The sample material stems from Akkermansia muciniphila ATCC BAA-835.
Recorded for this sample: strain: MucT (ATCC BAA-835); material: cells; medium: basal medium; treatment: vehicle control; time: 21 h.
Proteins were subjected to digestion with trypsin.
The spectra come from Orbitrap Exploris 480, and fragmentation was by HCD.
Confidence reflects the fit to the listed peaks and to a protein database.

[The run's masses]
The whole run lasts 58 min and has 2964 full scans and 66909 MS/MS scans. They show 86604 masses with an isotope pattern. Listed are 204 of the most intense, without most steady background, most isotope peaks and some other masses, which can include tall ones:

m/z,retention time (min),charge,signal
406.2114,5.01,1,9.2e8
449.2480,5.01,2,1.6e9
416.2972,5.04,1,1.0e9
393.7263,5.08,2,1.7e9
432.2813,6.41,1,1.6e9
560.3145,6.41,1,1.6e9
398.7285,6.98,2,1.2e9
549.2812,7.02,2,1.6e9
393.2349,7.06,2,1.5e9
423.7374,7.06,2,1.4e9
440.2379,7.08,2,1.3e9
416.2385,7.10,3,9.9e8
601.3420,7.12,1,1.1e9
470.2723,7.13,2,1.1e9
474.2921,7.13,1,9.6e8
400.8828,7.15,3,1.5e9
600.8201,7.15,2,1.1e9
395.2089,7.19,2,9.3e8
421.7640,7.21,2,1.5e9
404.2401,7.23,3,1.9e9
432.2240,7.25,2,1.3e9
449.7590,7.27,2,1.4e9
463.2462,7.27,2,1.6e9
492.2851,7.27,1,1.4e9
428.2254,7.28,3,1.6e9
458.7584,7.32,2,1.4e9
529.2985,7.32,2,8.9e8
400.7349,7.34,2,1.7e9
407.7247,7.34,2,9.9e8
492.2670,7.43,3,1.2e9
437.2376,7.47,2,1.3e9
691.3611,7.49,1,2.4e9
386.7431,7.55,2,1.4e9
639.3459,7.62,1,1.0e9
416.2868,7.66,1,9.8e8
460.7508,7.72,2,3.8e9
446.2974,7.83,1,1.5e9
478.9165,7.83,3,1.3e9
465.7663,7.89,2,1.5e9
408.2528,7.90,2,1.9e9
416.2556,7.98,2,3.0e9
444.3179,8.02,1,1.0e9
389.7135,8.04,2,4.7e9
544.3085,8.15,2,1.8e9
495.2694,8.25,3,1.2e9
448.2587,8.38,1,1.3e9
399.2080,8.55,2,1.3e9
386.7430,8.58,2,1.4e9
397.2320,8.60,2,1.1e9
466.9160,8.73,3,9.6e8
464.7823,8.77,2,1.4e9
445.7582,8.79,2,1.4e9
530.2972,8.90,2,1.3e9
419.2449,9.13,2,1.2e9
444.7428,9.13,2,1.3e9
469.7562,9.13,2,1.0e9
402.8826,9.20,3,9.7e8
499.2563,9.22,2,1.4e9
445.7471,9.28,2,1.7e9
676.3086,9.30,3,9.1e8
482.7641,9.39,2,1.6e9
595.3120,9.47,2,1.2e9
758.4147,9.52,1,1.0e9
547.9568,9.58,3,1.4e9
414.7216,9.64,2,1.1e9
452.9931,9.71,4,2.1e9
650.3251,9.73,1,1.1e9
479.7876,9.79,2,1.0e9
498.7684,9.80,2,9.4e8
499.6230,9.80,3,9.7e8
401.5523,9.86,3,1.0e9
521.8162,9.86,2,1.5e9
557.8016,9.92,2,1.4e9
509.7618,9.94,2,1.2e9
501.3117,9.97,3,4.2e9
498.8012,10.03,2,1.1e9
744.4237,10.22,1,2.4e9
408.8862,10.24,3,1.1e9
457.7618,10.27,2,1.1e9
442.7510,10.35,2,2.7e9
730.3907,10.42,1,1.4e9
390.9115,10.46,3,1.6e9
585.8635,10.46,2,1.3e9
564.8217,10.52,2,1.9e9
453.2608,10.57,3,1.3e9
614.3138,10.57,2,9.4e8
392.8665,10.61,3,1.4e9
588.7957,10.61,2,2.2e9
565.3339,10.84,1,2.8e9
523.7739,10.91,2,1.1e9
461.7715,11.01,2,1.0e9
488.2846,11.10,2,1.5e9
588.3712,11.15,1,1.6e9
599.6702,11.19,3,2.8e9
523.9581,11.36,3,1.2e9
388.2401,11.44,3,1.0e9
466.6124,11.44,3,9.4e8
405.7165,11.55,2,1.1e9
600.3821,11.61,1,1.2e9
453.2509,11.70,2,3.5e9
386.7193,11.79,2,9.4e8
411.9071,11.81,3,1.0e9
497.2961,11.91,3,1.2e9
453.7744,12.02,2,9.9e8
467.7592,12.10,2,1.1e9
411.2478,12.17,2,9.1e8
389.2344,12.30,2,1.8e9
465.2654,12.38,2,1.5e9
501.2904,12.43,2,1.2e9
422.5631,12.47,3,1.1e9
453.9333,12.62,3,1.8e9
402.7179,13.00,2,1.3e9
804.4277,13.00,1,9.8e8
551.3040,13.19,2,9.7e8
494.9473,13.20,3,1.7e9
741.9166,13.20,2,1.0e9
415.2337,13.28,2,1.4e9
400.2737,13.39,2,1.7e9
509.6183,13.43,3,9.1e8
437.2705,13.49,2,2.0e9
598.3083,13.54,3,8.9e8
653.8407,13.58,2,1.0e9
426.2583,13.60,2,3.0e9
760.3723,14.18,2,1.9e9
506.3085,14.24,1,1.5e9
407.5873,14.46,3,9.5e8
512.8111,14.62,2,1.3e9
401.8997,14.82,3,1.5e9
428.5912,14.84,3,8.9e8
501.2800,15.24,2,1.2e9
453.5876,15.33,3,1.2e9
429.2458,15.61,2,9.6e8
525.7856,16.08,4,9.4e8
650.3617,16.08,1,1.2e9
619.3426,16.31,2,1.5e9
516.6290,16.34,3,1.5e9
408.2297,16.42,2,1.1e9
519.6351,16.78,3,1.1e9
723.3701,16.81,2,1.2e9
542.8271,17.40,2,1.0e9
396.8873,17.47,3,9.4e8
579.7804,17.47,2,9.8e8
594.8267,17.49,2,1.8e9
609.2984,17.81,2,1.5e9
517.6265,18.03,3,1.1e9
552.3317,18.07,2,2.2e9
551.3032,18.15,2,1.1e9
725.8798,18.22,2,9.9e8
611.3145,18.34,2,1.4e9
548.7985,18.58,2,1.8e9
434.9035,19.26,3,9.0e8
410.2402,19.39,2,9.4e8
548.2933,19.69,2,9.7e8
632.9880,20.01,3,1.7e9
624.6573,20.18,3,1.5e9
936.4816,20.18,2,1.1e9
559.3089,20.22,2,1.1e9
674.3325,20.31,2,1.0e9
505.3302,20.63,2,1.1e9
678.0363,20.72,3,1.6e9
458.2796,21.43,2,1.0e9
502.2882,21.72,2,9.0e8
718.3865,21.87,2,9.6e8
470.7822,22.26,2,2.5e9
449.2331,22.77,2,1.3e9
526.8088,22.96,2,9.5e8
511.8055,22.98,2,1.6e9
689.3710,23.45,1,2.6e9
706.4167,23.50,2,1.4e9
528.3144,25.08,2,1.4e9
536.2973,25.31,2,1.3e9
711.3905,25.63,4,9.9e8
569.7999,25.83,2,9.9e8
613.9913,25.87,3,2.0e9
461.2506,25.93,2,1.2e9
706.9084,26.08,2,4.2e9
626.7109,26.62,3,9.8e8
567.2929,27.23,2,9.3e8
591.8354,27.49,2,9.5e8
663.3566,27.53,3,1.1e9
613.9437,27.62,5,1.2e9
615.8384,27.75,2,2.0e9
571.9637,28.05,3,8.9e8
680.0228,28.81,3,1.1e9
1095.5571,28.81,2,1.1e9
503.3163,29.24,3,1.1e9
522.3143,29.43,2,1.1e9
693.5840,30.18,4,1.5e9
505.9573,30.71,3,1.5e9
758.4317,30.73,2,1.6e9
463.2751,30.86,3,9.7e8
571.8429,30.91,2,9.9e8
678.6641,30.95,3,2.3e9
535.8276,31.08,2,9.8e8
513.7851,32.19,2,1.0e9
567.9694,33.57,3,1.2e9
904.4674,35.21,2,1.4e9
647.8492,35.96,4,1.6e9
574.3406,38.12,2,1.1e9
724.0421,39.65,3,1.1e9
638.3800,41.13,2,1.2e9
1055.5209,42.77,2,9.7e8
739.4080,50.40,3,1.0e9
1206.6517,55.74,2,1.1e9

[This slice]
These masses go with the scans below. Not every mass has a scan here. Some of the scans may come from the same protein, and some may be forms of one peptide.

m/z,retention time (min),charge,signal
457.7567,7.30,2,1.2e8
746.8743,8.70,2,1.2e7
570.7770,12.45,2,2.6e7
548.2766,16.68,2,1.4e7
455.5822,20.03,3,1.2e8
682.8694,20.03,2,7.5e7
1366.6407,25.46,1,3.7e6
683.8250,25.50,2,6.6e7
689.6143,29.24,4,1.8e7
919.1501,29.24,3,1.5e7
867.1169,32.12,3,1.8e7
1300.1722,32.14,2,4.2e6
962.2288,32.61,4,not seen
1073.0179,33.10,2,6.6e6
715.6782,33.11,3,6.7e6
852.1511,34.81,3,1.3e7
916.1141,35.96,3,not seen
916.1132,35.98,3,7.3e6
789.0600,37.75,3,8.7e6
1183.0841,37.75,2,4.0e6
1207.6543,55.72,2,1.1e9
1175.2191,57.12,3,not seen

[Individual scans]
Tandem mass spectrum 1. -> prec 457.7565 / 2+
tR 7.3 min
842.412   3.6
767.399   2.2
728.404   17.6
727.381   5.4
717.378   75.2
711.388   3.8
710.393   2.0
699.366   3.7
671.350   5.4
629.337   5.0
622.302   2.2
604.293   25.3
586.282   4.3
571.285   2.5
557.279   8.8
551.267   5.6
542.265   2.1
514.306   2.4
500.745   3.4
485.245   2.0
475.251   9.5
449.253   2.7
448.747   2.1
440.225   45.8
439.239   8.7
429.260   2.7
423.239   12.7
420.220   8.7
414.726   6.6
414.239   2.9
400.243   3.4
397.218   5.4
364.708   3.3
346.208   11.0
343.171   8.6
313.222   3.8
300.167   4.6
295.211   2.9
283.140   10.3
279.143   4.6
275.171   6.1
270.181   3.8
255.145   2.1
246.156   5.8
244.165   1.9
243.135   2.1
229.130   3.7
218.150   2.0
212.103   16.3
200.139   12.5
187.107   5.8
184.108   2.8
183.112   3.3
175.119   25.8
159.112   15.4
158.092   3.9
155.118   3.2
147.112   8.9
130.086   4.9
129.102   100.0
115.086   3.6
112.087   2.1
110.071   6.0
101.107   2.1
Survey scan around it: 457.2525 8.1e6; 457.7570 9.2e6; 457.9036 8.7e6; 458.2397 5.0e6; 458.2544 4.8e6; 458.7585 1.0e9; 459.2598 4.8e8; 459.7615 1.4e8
Proposed peptides:
* SVVDRNPK - 90%
Peak labels: 101.107 immonium K, 112.087 immonium R-NH3, 129.102 y1-H2O, 130.086 y1-NH3, 147.112 y1, 159.112 a2, 187.107 b2, 244.165 y2, 364.708 y6²⁺, 414.239 y7²⁺, 448.747 prec-H2O²⁺, 514.306 y4, 629.337 y5, 671.350 b6, 710.393 y6-H2O, 728.404 y6

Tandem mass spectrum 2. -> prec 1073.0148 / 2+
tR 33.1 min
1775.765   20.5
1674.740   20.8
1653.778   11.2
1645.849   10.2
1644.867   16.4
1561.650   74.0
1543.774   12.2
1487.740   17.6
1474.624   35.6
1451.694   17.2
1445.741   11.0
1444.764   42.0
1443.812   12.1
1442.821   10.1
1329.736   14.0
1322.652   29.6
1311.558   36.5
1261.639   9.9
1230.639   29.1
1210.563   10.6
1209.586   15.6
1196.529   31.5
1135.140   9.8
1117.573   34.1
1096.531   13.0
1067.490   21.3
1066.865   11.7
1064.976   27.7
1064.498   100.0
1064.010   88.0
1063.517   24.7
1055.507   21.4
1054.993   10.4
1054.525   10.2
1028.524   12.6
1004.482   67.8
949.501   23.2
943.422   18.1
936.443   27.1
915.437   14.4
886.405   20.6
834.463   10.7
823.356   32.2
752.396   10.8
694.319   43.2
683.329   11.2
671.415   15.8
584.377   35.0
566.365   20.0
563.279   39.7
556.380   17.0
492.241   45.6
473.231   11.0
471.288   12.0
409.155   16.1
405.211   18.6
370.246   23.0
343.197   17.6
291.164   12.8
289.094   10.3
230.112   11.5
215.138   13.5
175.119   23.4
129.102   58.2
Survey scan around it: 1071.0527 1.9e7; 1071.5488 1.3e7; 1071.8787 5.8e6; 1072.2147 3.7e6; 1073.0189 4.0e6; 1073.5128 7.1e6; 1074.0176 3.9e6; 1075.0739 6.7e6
Proposed peptides:
* KIQTLSYDEMLEMASNGSK - 99%
Peak labels: 129.102 y1-H2O, 215.138 internal TL, 230.112 internal QT, 291.164 y3, 343.197 internal IQT, 370.246 b3, 405.211 y4, 471.288 b4, 492.241 y5, 556.380 a5, 563.279 y6, 566.365 b5-H2O, 584.377 b5, 671.415 b6, 694.319 y7, 823.356 y8, 834.463 b7, 936.443 y9, 943.422 y17-H2O²⁺, 949.501 b8, 1064.010 prec-H2O²⁺, 1064.498 prec-NH3²⁺, 1067.490 y10, 1196.529 y11, 1209.586 b10, 1311.558 y12, 1322.652 b11, 1451.694 b12, 1474.624 y13, 1561.650 y14, 1653.778 b14, 1674.740 y15, 1775.765 y16

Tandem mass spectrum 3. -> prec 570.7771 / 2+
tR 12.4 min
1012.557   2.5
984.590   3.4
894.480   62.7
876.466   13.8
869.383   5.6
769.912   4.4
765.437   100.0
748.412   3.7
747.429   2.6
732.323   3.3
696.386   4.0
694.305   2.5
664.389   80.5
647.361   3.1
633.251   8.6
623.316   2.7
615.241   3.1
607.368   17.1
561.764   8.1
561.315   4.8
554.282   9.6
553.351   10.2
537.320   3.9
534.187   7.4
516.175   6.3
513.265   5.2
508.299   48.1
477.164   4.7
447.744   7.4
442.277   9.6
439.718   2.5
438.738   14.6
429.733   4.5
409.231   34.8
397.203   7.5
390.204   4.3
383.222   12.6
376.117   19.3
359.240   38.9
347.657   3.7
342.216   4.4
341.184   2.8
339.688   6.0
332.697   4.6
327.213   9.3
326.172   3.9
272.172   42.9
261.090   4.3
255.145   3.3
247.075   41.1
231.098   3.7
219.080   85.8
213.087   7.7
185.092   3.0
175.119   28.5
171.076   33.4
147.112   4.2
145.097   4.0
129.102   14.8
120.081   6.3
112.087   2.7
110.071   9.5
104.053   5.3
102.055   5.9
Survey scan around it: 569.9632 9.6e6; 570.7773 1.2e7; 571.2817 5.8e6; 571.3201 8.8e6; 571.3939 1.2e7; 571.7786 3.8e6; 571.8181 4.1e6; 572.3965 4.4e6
Proposed peptides:
* DMETGVVHPR - 99%
Peak labels: 102.055 immonium E, 104.053 immonium M, 110.071 immonium H, 112.087 immonium R-NH3, 175.119 y1, 213.087 internal ET-H2O, 219.080 a2, 231.098 internal ET, 247.075 b2, 255.145 y2-NH3, 261.090 internal ME, 272.172 y2, 332.697 y6²⁺, 376.117 b3, 383.222 y7²⁺, 409.231 y3, 438.738 y8-H2O²⁺, 447.744 y8²⁺, 477.164 b4, 508.299 y4, 513.265 y9²⁺, 516.175 b5-H2O, 534.187 b5, 607.368 y5, 615.241 b6-H2O, 633.251 b6, 647.361 y6-NH3, 664.389 y6, 732.323 b7, 747.429 y7-H2O, 748.412 y7-NH3, 765.437 y7, 869.383 b8, 876.466 y8-H2O, 894.480 y8

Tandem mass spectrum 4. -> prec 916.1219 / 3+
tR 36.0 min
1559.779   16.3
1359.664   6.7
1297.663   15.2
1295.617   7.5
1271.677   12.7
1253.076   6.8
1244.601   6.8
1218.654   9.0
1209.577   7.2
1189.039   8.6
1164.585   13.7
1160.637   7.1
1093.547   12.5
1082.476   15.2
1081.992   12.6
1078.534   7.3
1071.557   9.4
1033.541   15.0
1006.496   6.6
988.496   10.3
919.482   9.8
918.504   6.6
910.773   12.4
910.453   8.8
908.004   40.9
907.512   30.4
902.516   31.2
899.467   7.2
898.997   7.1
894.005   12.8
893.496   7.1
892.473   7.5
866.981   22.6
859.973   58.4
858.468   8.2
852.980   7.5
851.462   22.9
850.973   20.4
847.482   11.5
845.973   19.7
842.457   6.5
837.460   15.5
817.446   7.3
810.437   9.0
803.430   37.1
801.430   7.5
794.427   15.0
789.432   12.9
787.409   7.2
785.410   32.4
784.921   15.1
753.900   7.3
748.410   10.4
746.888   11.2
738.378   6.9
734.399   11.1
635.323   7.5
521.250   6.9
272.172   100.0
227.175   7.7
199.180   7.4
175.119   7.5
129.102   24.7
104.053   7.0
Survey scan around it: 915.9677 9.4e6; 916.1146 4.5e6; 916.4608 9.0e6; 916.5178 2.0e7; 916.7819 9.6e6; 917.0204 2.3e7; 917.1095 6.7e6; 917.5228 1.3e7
Relative to scan 2, the neutral mass is about 601.33 Da heavier. Shared peaks include scan 2's b10. Shifted by that mass: that scan's y3 to 892.473 (y8 here), y5 to 1093.547 (y10 here), y6 to 1164.585 (y11 here).
Proposed peptides:
* KIQTLSYDEMLEMASNGSKVMQSR - 90%
Peak labels: 104.053 immonium M, 175.119 y1, 521.250 y4, 748.410 y6, 817.446 b7-NH3, 892.473 y8, 910.453 prec-NH3³⁺, 988.496 y9-H2O, 1006.496 y9, 1078.534 b9, 1081.992 y19²⁺, 1093.547 y10, 1164.585 y11, 1189.039 y21²⁺, 1209.577 b10, 1253.076 y22²⁺, 1295.617 y12
Apparently also in the isolation window: FDPTVTVSFHLTVDPR, 2+, precursor 915.97. Ions: 272.172 y2, 837.460 y7, 1071.557 y9, 1271.677 y11, 1559.779 b14

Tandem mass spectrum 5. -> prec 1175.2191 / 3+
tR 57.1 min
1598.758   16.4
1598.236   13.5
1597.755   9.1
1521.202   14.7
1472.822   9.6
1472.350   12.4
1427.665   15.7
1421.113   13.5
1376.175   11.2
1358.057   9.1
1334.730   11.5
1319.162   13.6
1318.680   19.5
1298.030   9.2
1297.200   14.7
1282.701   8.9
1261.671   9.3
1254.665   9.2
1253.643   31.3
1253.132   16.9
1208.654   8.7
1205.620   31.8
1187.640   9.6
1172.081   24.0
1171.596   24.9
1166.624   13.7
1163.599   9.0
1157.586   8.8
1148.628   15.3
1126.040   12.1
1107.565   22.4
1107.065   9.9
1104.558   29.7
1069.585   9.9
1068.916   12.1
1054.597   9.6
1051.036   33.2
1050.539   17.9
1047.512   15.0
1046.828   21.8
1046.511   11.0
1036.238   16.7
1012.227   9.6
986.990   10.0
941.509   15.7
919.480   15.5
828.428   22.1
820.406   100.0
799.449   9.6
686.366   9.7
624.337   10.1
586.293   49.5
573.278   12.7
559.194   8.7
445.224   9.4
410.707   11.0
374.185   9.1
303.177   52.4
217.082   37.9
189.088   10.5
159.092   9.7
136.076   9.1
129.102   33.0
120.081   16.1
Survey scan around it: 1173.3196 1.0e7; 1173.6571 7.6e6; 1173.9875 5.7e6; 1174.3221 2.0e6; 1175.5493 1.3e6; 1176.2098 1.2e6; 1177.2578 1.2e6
Proposed peptides:
* SEIGPWCDMYELGATFYELLTGQVPHPADQR - 99%
Peak labels: 120.081 immonium F, 136.076 immonium Y, 159.092 immonium W, 189.088 a2, 217.082 b2, 303.177 y2, 410.707 y7²⁺, 586.293 y5, 820.406 y7, 919.480 y8, 1050.539 y19²⁺, 1051.036 y19²⁺ M+1, 1104.558 y10, 1107.065 y20²⁺, 1107.565 y20²⁺ M+1, 1171.596 y21²⁺, 1205.620 y11, 1253.132 y22²⁺, 1253.643 y22²⁺ M+1, 1318.680 y12, 1376.175 y24²⁺, 1427.665 y25²⁺, 1597.755 y28²⁺

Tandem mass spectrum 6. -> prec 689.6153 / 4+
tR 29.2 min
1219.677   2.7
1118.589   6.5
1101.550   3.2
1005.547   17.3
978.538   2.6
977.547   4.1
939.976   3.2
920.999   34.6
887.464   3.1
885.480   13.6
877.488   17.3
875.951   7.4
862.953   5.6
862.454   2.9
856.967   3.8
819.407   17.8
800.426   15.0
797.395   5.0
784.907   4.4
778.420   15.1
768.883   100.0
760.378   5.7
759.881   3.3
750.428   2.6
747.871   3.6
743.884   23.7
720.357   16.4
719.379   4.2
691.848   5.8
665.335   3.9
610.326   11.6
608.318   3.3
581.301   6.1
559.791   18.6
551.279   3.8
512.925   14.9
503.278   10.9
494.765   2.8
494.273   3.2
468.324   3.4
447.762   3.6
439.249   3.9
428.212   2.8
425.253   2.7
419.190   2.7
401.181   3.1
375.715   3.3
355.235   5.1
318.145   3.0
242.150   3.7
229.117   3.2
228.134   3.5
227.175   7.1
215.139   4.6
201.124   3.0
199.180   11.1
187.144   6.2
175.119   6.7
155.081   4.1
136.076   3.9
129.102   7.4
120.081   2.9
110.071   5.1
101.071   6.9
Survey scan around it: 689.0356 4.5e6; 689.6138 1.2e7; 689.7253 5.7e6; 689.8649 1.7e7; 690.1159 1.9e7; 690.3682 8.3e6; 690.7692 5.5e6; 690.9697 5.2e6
Proposed peptides:
* TLQHQGLVQITPGYTPPEFYPGRR - 99%
Peak labels: 101.071 immonium Q, 110.071 immonium H, 120.081 immonium F, 136.076 immonium Y, 155.081 internal PG, 175.119 y1, 187.144 a2, 215.139 b2, 228.134 internal VQ, 242.150 internal LQ, 318.145 internal PGY, 419.190 internal TPGY, 439.249 b8²⁺, 494.273 b9-H2O²⁺, 494.765 b9-NH3²⁺, 503.278 b9²⁺, 512.925 y13³⁺, 551.279 y9-NH3²⁺, 559.791 y9²⁺, 608.318 b5, 665.335 b6, 691.848 y11²⁺, 720.357 y12²⁺, 750.428 a7, 759.881 y13-H2O²⁺, 760.378 y13-NH3²⁺, 768.883 y13²⁺, 778.420 b7, 819.407 y14²⁺, 875.951 y15²⁺, 877.488 b8, 939.976 y16²⁺, 977.547 a9, 1005.547 b9, 1101.550 y9-NH3, 1219.677 b11

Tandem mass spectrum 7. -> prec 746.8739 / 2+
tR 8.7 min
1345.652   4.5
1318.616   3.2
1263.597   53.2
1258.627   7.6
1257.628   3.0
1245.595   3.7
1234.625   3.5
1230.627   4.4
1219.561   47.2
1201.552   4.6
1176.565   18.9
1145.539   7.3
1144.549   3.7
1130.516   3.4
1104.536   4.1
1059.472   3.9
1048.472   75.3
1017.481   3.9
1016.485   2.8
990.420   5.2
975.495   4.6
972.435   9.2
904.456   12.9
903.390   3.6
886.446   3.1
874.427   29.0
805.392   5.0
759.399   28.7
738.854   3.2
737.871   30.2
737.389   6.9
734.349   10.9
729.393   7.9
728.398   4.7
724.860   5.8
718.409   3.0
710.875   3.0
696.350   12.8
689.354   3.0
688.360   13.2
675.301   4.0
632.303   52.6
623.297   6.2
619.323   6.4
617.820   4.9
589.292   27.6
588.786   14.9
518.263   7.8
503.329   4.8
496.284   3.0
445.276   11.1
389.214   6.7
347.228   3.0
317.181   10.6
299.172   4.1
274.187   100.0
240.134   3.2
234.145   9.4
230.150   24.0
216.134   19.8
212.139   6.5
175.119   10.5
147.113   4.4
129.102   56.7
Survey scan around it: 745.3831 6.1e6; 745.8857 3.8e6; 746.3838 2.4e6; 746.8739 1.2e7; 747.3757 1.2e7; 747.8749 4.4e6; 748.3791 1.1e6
Proposed peptides:
* VVSMTDTAGNAAVTR - 40%
Peak labels: 175.119 y1, 518.263 b5, 688.360 y7, 734.349 b7, 737.871 prec-H2O²⁺, 759.399 y8, 805.392 b8, 975.495 y10, 1318.616 b14

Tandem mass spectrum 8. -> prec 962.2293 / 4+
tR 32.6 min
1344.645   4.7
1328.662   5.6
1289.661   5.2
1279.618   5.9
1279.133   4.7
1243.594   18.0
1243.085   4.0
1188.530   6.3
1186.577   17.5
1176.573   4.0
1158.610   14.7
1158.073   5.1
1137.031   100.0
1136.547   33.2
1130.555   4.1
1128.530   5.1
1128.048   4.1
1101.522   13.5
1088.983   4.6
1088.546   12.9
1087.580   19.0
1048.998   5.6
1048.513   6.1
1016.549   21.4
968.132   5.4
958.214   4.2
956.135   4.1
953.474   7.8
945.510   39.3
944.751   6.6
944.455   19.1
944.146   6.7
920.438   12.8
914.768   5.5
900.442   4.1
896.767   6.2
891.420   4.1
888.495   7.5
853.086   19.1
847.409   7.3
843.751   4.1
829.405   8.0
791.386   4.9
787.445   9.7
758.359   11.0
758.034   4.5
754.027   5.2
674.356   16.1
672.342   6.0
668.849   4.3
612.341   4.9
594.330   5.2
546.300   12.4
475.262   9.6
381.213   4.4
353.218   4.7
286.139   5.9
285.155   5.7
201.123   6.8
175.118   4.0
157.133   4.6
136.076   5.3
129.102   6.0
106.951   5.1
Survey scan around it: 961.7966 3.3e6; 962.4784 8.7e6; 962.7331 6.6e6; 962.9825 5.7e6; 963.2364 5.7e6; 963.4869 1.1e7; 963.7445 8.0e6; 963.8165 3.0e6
Proposed peptides:
* ALSPDERNRFHSAKAWNDYINAMAAAGTLQAGGVSR - 90%
Peak labels: 136.076 immonium Y, 157.133 a2, 175.118 y1, 201.123 internal LS, 285.155 internal AGGV, 475.262 y5, 546.300 y6, 672.342 y15-NH3²⁺, 674.356 y7, 787.445 y8, 791.386 b20³⁺, 829.405 b21³⁺, 853.086 b22³⁺, 888.495 y9, 896.767 b23³⁺, 920.438 b24³⁺, 945.510 y10, 1016.549 y11, 1048.513 b18²⁺, 1087.580 y12, 1158.610 y13, 1186.577 b10, 1243.594 b21²⁺, 1279.133 b22²⁺, 1289.661 y14, 1344.645 b23²⁺

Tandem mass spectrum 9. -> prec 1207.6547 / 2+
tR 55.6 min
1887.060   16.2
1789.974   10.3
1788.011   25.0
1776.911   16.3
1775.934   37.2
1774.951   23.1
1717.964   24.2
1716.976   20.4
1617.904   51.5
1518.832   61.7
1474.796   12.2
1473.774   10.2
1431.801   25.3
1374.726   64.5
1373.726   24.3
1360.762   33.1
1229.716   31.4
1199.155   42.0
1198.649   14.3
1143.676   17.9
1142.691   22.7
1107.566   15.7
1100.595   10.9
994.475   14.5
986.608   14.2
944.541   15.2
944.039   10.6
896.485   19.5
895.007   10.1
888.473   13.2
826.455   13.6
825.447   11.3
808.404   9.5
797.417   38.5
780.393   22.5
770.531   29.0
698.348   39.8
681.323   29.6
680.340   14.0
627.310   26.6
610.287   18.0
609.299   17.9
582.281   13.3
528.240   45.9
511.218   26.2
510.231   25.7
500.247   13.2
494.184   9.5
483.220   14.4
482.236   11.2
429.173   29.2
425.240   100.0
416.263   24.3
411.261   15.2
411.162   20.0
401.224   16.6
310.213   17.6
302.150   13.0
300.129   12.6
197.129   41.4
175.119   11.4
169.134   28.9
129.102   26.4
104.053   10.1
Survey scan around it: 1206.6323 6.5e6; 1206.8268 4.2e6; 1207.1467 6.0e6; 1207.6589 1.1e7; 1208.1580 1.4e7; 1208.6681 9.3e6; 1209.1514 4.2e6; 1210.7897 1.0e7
Proposed peptides:
* EGNQVVAVVSAMSGVTDKLIGLAR - 99%
Peak labels: 104.053 immonium M, 175.119 y1, 300.129 internal GNQ, 411.162 b4-H2O, 416.263 y4, 429.173 b4, 500.247 a5, 510.231 b5-H2O, 511.218 b5-NH3, 528.240 b5, 609.299 b6-H2O, 610.287 b6-NH3, 627.310 b6, 680.340 b7-H2O, 681.323 b7-NH3, 698.348 b7, 770.531 y7, 780.393 b8-NH3, 797.417 b8, 896.485 b9, 944.039 y19²⁺, 944.541 y19²⁺ M+1, 986.608 y9, 1142.691 y11, 1198.649 prec-H2O²⁺, 1199.155 prec-NH3²⁺, 1229.716 y12, 1360.762 y13, 1431.801 y14, 1518.832 y15, 1617.904 y16, 1716.976 y17, 1788.011 y18, 1887.060 y19

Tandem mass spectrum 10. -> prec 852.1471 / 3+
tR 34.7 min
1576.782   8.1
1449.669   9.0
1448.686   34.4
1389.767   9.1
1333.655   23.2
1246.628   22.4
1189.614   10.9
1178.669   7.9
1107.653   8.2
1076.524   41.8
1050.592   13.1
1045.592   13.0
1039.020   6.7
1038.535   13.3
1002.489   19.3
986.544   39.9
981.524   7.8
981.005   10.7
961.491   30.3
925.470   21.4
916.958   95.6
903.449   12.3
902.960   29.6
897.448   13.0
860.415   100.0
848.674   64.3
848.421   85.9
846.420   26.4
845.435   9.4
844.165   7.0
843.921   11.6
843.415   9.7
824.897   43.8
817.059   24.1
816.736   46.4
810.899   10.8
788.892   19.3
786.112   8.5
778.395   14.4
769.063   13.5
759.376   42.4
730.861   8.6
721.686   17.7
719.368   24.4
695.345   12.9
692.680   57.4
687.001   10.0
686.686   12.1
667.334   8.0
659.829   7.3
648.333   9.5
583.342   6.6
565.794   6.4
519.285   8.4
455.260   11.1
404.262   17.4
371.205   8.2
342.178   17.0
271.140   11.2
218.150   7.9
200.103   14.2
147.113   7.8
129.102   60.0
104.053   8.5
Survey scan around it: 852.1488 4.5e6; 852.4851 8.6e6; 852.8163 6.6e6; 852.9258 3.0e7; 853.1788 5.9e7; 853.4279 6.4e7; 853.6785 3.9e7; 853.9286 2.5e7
Proposed peptides:
* AQAALKPVMAALGSTVKVETEAGLAK - 90%
Peak labels: 104.053 immonium M, 129.102 y1-H2O, 147.113 y1, 200.103 b2, 218.150 y2, 271.140 b3, 342.178 b4, 455.260 b5, 583.342 b12²⁺, 986.544 y20²⁺, 1045.592 y10, 1050.592 y21²⁺, 1389.767 y14

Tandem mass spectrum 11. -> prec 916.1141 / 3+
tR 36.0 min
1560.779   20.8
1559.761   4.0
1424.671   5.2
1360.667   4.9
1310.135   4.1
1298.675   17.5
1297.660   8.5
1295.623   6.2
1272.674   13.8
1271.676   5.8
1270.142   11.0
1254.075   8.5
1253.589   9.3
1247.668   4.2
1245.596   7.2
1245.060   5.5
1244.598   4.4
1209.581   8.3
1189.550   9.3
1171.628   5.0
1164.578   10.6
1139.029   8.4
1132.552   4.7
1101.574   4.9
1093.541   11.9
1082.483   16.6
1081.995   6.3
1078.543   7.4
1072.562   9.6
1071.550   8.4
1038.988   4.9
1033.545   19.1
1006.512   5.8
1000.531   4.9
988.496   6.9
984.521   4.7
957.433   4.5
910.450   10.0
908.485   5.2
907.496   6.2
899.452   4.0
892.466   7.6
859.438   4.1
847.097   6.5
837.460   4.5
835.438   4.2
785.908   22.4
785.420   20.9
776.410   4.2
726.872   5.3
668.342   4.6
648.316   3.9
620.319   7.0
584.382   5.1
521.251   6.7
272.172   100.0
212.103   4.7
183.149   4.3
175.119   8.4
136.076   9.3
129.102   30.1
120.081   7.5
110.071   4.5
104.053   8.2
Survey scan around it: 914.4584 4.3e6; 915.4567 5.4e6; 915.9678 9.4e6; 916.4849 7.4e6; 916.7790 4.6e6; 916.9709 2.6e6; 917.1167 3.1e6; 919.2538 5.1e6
The same precursor as scan 4 and at about the same time. Shared peaks include that scan's y1, y4, y8, y9, y10, y11, y12 and y19²⁺.
Proposed peptides:
* KIQTLSYDEMLEMASNGSKVMQSR - 99%
Peak labels: 104.053 immonium M, 136.076 immonium Y, 175.119 y1, 521.251 y4, 584.382 b5, 620.319 y5, 648.316 y12²⁺, 835.438 y7, 892.466 y8, 988.496 y9-H2O, 1006.512 y9, 1078.543 b9, 1081.995 y19²⁺, 1093.541 y10, 1164.578 y11, 1209.581 b10, 1295.623 y12, 1424.671 y13

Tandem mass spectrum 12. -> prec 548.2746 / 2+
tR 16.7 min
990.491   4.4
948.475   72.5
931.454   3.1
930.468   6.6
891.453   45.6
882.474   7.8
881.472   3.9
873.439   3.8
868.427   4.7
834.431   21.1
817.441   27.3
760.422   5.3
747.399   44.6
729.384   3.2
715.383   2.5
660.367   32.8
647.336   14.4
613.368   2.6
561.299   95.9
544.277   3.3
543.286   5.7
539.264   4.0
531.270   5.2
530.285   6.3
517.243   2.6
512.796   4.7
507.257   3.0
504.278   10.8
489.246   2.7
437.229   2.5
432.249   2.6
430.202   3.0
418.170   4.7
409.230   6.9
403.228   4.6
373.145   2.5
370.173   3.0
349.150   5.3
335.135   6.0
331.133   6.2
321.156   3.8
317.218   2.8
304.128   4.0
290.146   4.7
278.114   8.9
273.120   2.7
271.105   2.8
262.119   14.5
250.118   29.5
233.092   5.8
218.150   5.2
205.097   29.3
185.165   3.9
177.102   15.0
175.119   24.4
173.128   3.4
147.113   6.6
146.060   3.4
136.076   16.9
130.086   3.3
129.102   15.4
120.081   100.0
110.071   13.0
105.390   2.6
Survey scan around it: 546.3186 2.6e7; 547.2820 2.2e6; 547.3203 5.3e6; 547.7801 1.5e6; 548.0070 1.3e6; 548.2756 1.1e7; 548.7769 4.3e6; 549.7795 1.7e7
Proposed peptides:
* FGGSSVGTIDR - 99%
Peak labels: 120.081 immonium F, 175.119 y1, 177.102 a2, 205.097 b2, 262.119 b3, 273.120 y2-NH3, 290.146 y2, 321.156 a4, 349.150 b4, 403.228 y3, 418.170 b5-H2O, 437.229 y9-H2O²⁺, 504.278 y4, 517.243 b6-H2O, 539.264 prec-H2O²⁺, 543.286 y5-H2O, 544.277 y5-NH3, 561.299 y5, 660.367 y6, 729.384 y7-H2O, 747.399 y7, 834.431 y8, 873.439 y9-H2O, 891.453 y9, 930.468 y10-H2O, 931.454 y10-NH3, 948.475 y10
Apparently also in the isolation window: NYGLSQDVAK, 2+, precursor 547.78. Ions: 147.113 y1, 218.150 y2, 278.114 b2, 317.218 y3, 335.135 b3, 647.336 y6, 760.422 y7, 817.441 y8

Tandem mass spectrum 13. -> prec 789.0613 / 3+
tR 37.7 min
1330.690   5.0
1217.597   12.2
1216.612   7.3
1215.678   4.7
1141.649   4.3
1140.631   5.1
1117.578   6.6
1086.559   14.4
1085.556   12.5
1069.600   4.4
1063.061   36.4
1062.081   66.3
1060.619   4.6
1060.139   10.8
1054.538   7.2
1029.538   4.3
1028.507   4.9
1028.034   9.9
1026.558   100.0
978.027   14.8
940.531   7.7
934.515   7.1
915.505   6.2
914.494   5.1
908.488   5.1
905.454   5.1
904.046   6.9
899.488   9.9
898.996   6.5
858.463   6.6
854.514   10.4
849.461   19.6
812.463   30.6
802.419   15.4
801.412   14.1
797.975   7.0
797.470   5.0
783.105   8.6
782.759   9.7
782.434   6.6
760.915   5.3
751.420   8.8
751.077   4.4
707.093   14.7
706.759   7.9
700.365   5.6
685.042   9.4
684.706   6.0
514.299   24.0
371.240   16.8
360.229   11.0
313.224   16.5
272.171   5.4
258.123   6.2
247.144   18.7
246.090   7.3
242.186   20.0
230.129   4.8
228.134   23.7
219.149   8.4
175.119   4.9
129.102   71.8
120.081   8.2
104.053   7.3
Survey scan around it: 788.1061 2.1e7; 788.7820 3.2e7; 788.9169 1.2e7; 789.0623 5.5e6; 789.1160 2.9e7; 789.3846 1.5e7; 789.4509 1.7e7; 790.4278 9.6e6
Proposed peptides:
* AWNDYINAMAAAGTLQAGGVSRK - 60%
Peak labels: 104.053 immonium M, 129.102 y1-H2O, 230.129 a2, 258.123 b2, 700.365 y15-H2O²⁺, 849.461 y18-H2O²⁺, 858.463 y18²⁺, 1054.538 y21²⁺, 1215.678 y13

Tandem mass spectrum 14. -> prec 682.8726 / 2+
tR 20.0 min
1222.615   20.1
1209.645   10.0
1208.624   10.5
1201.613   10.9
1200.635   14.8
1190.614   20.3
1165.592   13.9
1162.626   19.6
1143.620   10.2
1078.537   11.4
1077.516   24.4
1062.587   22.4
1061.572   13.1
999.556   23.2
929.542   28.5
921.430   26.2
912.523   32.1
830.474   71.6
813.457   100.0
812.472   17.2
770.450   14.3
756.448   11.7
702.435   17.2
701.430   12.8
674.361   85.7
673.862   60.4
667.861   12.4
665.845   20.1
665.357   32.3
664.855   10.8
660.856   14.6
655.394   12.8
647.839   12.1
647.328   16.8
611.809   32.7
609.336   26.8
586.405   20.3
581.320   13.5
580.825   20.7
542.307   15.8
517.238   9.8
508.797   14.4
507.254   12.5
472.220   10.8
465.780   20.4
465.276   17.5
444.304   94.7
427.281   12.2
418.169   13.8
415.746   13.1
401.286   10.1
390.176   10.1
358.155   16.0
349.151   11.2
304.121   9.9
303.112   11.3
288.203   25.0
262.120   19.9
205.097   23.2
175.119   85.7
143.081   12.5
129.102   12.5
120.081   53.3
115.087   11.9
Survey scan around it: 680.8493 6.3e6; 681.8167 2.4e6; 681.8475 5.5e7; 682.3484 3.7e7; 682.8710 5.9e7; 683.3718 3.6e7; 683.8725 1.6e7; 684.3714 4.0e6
Against scan 12, the neutral mass is about 269.20 Da heavier. The peaks in common include that scan's b2, b3, b4 and y1. Moved by the same mass: that scan's y6 to 929.542 (y8 here).
Proposed peptides:
* FGGSSVGTIDRIR - 90%
Peak labels: 120.081 immonium F, 175.119 y1, 205.097 b2, 262.120 b3, 288.203 y2, 349.151 b4, 415.746 y7²⁺, 418.169 b5-H2O, 427.281 y3-NH3, 444.304 y3, 465.276 y8²⁺, 465.780 y8²⁺ M+1, 508.797 y9²⁺, 517.238 b6-H2O, 542.307 y4-NH3, 580.825 y11²⁺, 609.336 y12²⁺, 655.394 y5-NH3, 673.862 prec-H2O²⁺, 674.361 prec-NH3²⁺, 812.472 y7-H2O, 813.457 y7-NH3, 830.474 y7, 912.523 y8-NH3, 921.430 b10, 929.542 y8, 999.556 y9-NH3, 1143.620 y11-NH3, 1162.626 a12, 1190.614 b12, 1200.635 y12-NH3
Apparently also in the isolation window: AAGCMVEDGKILR, 2+, precursor 681.85. Ions: 143.081 b2, 303.112 b4, 401.286 y3, 586.405 y5, 701.430 y6

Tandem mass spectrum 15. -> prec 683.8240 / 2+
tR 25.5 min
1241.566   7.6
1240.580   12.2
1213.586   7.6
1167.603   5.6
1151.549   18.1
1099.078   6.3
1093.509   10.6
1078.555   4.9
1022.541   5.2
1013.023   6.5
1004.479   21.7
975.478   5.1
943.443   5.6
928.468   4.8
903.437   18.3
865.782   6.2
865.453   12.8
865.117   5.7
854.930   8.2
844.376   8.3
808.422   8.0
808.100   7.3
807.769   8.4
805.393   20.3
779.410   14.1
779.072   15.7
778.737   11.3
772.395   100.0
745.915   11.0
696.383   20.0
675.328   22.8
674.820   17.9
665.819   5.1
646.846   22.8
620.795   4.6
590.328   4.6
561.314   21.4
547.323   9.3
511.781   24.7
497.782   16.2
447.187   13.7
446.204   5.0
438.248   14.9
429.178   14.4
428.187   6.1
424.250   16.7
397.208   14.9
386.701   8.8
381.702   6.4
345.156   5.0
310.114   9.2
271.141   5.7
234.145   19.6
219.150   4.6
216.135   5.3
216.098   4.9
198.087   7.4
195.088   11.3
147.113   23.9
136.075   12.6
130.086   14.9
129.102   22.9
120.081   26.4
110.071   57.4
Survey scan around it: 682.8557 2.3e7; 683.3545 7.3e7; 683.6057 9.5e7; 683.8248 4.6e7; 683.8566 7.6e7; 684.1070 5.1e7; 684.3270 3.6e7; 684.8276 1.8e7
Proposed peptides:
* QSFTMPSNELGR - 90%
Peak labels: 120.081 immonium F, 198.087 b2-H2O, 216.098 b2, 345.156 b3-H2O, 386.701 y7²⁺, 446.204 b4-H2O, 447.187 b4-NH3, 674.820 prec-H2O²⁺, 675.328 prec-H2O²⁺ M+1, 772.395 y7, 903.437 y8, 1004.479 y9, 1151.549 y10

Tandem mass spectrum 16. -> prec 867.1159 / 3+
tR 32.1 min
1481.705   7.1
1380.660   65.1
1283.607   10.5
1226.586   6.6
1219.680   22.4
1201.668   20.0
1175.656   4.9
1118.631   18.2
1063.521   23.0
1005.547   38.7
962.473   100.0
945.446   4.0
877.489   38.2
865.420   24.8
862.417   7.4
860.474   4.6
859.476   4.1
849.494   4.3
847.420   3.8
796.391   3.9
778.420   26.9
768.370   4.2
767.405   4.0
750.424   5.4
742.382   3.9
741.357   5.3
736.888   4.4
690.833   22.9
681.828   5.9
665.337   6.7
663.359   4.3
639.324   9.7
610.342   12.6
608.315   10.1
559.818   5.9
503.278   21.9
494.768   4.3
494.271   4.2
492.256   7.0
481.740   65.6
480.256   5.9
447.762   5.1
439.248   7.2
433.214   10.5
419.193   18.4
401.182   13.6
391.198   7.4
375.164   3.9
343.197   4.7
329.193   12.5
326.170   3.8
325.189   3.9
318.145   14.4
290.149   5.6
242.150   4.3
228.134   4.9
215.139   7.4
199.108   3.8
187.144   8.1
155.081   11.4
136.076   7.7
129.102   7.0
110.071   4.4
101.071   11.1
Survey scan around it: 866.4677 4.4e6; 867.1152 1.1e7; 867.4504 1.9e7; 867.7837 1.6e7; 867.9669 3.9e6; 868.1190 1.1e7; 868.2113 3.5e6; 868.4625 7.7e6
Against scan 6, this peptide measures about 156.11 Da lighter. Shared peaks include that scan's b5, b6, b7, b8, b8²⁺, b9, b9²⁺ and b11. Shifted by that mass, divided by the ion's charge: scan 6's y9²⁺ to 481.740 (y8²⁺ here), y13²⁺ to 690.833 (y12²⁺ here), y14²⁺ to 741.357 (y13²⁺ here).
Proposed peptides:
* TLQHQGLVQITPGYTPPEFYPGR - 99%
Peak labels: 101.071 immonium Q, 110.071 immonium H, 136.076 immonium Y, 155.081 internal PG, 187.144 a2, 199.108 internal TP, 215.139 b2, 228.134 internal VQ, 242.150 internal LQ, 318.145 internal PGY, 325.189 b3-H2O, 326.170 b3-NH3, 329.193 y3, 343.197 b3, 419.193 internal TPGY, 433.214 y7²⁺, 439.248 b8²⁺, 480.256 b4, 481.740 y8²⁺, 492.256 y4, 494.271 b9-H2O²⁺, 494.768 b9-NH3²⁺, 503.278 b9²⁺, 559.818 b10²⁺, 608.315 b5, 610.342 b11²⁺, 639.324 y5, 665.337 b6, 681.828 y12-H2O²⁺, 690.833 y12²⁺, 741.357 y13²⁺, 750.424 a7, 768.370 y6, 778.420 b7, 849.494 a8, 859.476 b8-H2O, 860.474 b8-H2O M+1, 865.420 y7, 877.489 b8, 945.446 y8-NH3, 962.473 y8, 1005.547 b9, 1063.521 y9, 1118.631 b10, 1201.668 b11-H2O, 1219.680 b11, 1226.586 y10, 1283.607 y11, 1380.660 y12, 1481.705 y13

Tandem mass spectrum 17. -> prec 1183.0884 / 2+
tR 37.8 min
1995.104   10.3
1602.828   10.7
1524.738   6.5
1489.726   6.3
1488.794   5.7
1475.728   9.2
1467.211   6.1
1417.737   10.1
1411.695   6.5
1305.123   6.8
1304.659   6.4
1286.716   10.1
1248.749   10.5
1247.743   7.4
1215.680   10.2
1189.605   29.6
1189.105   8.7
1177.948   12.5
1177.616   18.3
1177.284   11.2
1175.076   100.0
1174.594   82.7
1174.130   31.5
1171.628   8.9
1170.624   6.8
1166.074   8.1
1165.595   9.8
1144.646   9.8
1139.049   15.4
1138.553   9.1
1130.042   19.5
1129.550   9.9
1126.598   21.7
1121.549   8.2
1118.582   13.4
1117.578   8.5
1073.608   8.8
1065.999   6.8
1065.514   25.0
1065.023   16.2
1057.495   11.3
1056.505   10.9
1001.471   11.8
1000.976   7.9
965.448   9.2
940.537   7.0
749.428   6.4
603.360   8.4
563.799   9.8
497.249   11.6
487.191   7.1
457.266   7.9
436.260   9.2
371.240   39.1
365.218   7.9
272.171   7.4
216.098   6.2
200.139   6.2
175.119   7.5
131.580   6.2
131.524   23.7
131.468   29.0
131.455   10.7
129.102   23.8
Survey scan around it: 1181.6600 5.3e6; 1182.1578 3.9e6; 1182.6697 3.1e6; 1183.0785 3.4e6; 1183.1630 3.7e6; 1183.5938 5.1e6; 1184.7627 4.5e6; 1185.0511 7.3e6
Proposed peptides:
* AWNDYINAMAAAGTLQAGGVSRK - 90%
Peak labels: 129.102 y1-H2O, 487.191 b4, 603.360 y6, 1073.608 y11, 1138.553 y22-H2O²⁺, 1139.049 y22-NH3²⁺, 1144.646 y12, 1174.594 prec-NH3²⁺, 1215.680 y13, 1286.716 y14, 1417.737 y15, 1488.794 y16, 1602.828 y17

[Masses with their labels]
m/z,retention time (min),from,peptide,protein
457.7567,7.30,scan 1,SVVDRNPK,Serine/threonine protein kinase (B2UP34)
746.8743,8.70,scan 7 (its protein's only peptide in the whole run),VVSMTDTAGNAAVTR (only a guess),"RHS repeat-associated core domain-containing protein (A0AAX0WJ71), if the peptide is right (rests on one peptide)"
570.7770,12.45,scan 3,DMETGVVHPR,Serine/threonine protein kinase (B2UP34)
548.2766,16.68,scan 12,FGGSSVGTIDR,Aspartokinase (B2UNR2)
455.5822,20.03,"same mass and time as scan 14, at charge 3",FGGSSVGTIDRIR,Aspartokinase (B2UNR2)
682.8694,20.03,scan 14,FGGSSVGTIDRIR,Aspartokinase (B2UNR2)
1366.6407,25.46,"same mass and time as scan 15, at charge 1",QSFTMPSNELGR,Aspartokinase (B2UNR2)
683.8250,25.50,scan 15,QSFTMPSNELGR,Aspartokinase (B2UNR2)
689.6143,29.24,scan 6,TLQHQGLVQITPGYTPPEFYPGRR,Serine/threonine protein kinase (B2UP34)
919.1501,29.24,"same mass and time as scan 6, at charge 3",TLQHQGLVQITPGYTPPEFYPGRR,Serine/threonine protein kinase (B2UP34)
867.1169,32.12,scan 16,TLQHQGLVQITPGYTPPEFYPGR,Serine/threonine protein kinase (B2UP34)
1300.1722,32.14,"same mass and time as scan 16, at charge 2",TLQHQGLVQITPGYTPPEFYPGR,Serine/threonine protein kinase (B2UP34)
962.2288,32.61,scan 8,ALSPDERNRFHSAKAWNDYINAMAAAGTLQAGGVSR,Serine/threonine protein kinase (B2UP34)
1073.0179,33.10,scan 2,KIQTLSYDEMLEMASNGSK,Aspartokinase (B2UNR2)
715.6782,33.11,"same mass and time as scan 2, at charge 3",KIQTLSYDEMLEMASNGSK,Aspartokinase (B2UNR2)
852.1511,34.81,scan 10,AQAALKPVMAALGSTVKVETEAGLAK,Aspartokinase (B2UNR2)
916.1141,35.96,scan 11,KIQTLSYDEMLEMASNGSKVMQSR,Aspartokinase (B2UNR2)
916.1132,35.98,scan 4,KIQTLSYDEMLEMASNGSKVMQSR,Aspartokinase (B2UNR2)
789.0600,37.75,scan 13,AWNDYINAMAAAGTLQAGGVSRK (uncertain),"Serine/threonine protein kinase (B2UP34), if the peptide is right"
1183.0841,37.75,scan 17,AWNDYINAMAAAGTLQAGGVSRK,Serine/threonine protein kinase (B2UP34)
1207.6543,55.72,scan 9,EGNQVVAVVSAMSGVTDKLIGLAR,Aspartokinase (B2UNR2)
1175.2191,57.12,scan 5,SEIGPWCDMYELGATFYELLTGQVPHPADQR,Serine/threonine protein kinase (B2UP34)

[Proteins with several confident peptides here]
- Scans 1, 3, 5, 6, 8, 16 and 17: 7 peptides of Serine/threonine protein kinase (Amuc_1994, B2UP34). These scans cover residues 60-69, 192-254 and 276-312 of its 349 residues. Scan 13 may belong here too.
- Scans 2, 4, 9, 10, 11, 12, 14 and 15: 7 peptides of Aspartokinase (Amuc_1965, B2UNR2). These scans cover residues 8-20, 32-55, 191-214 and 305-342 of its 405 residues.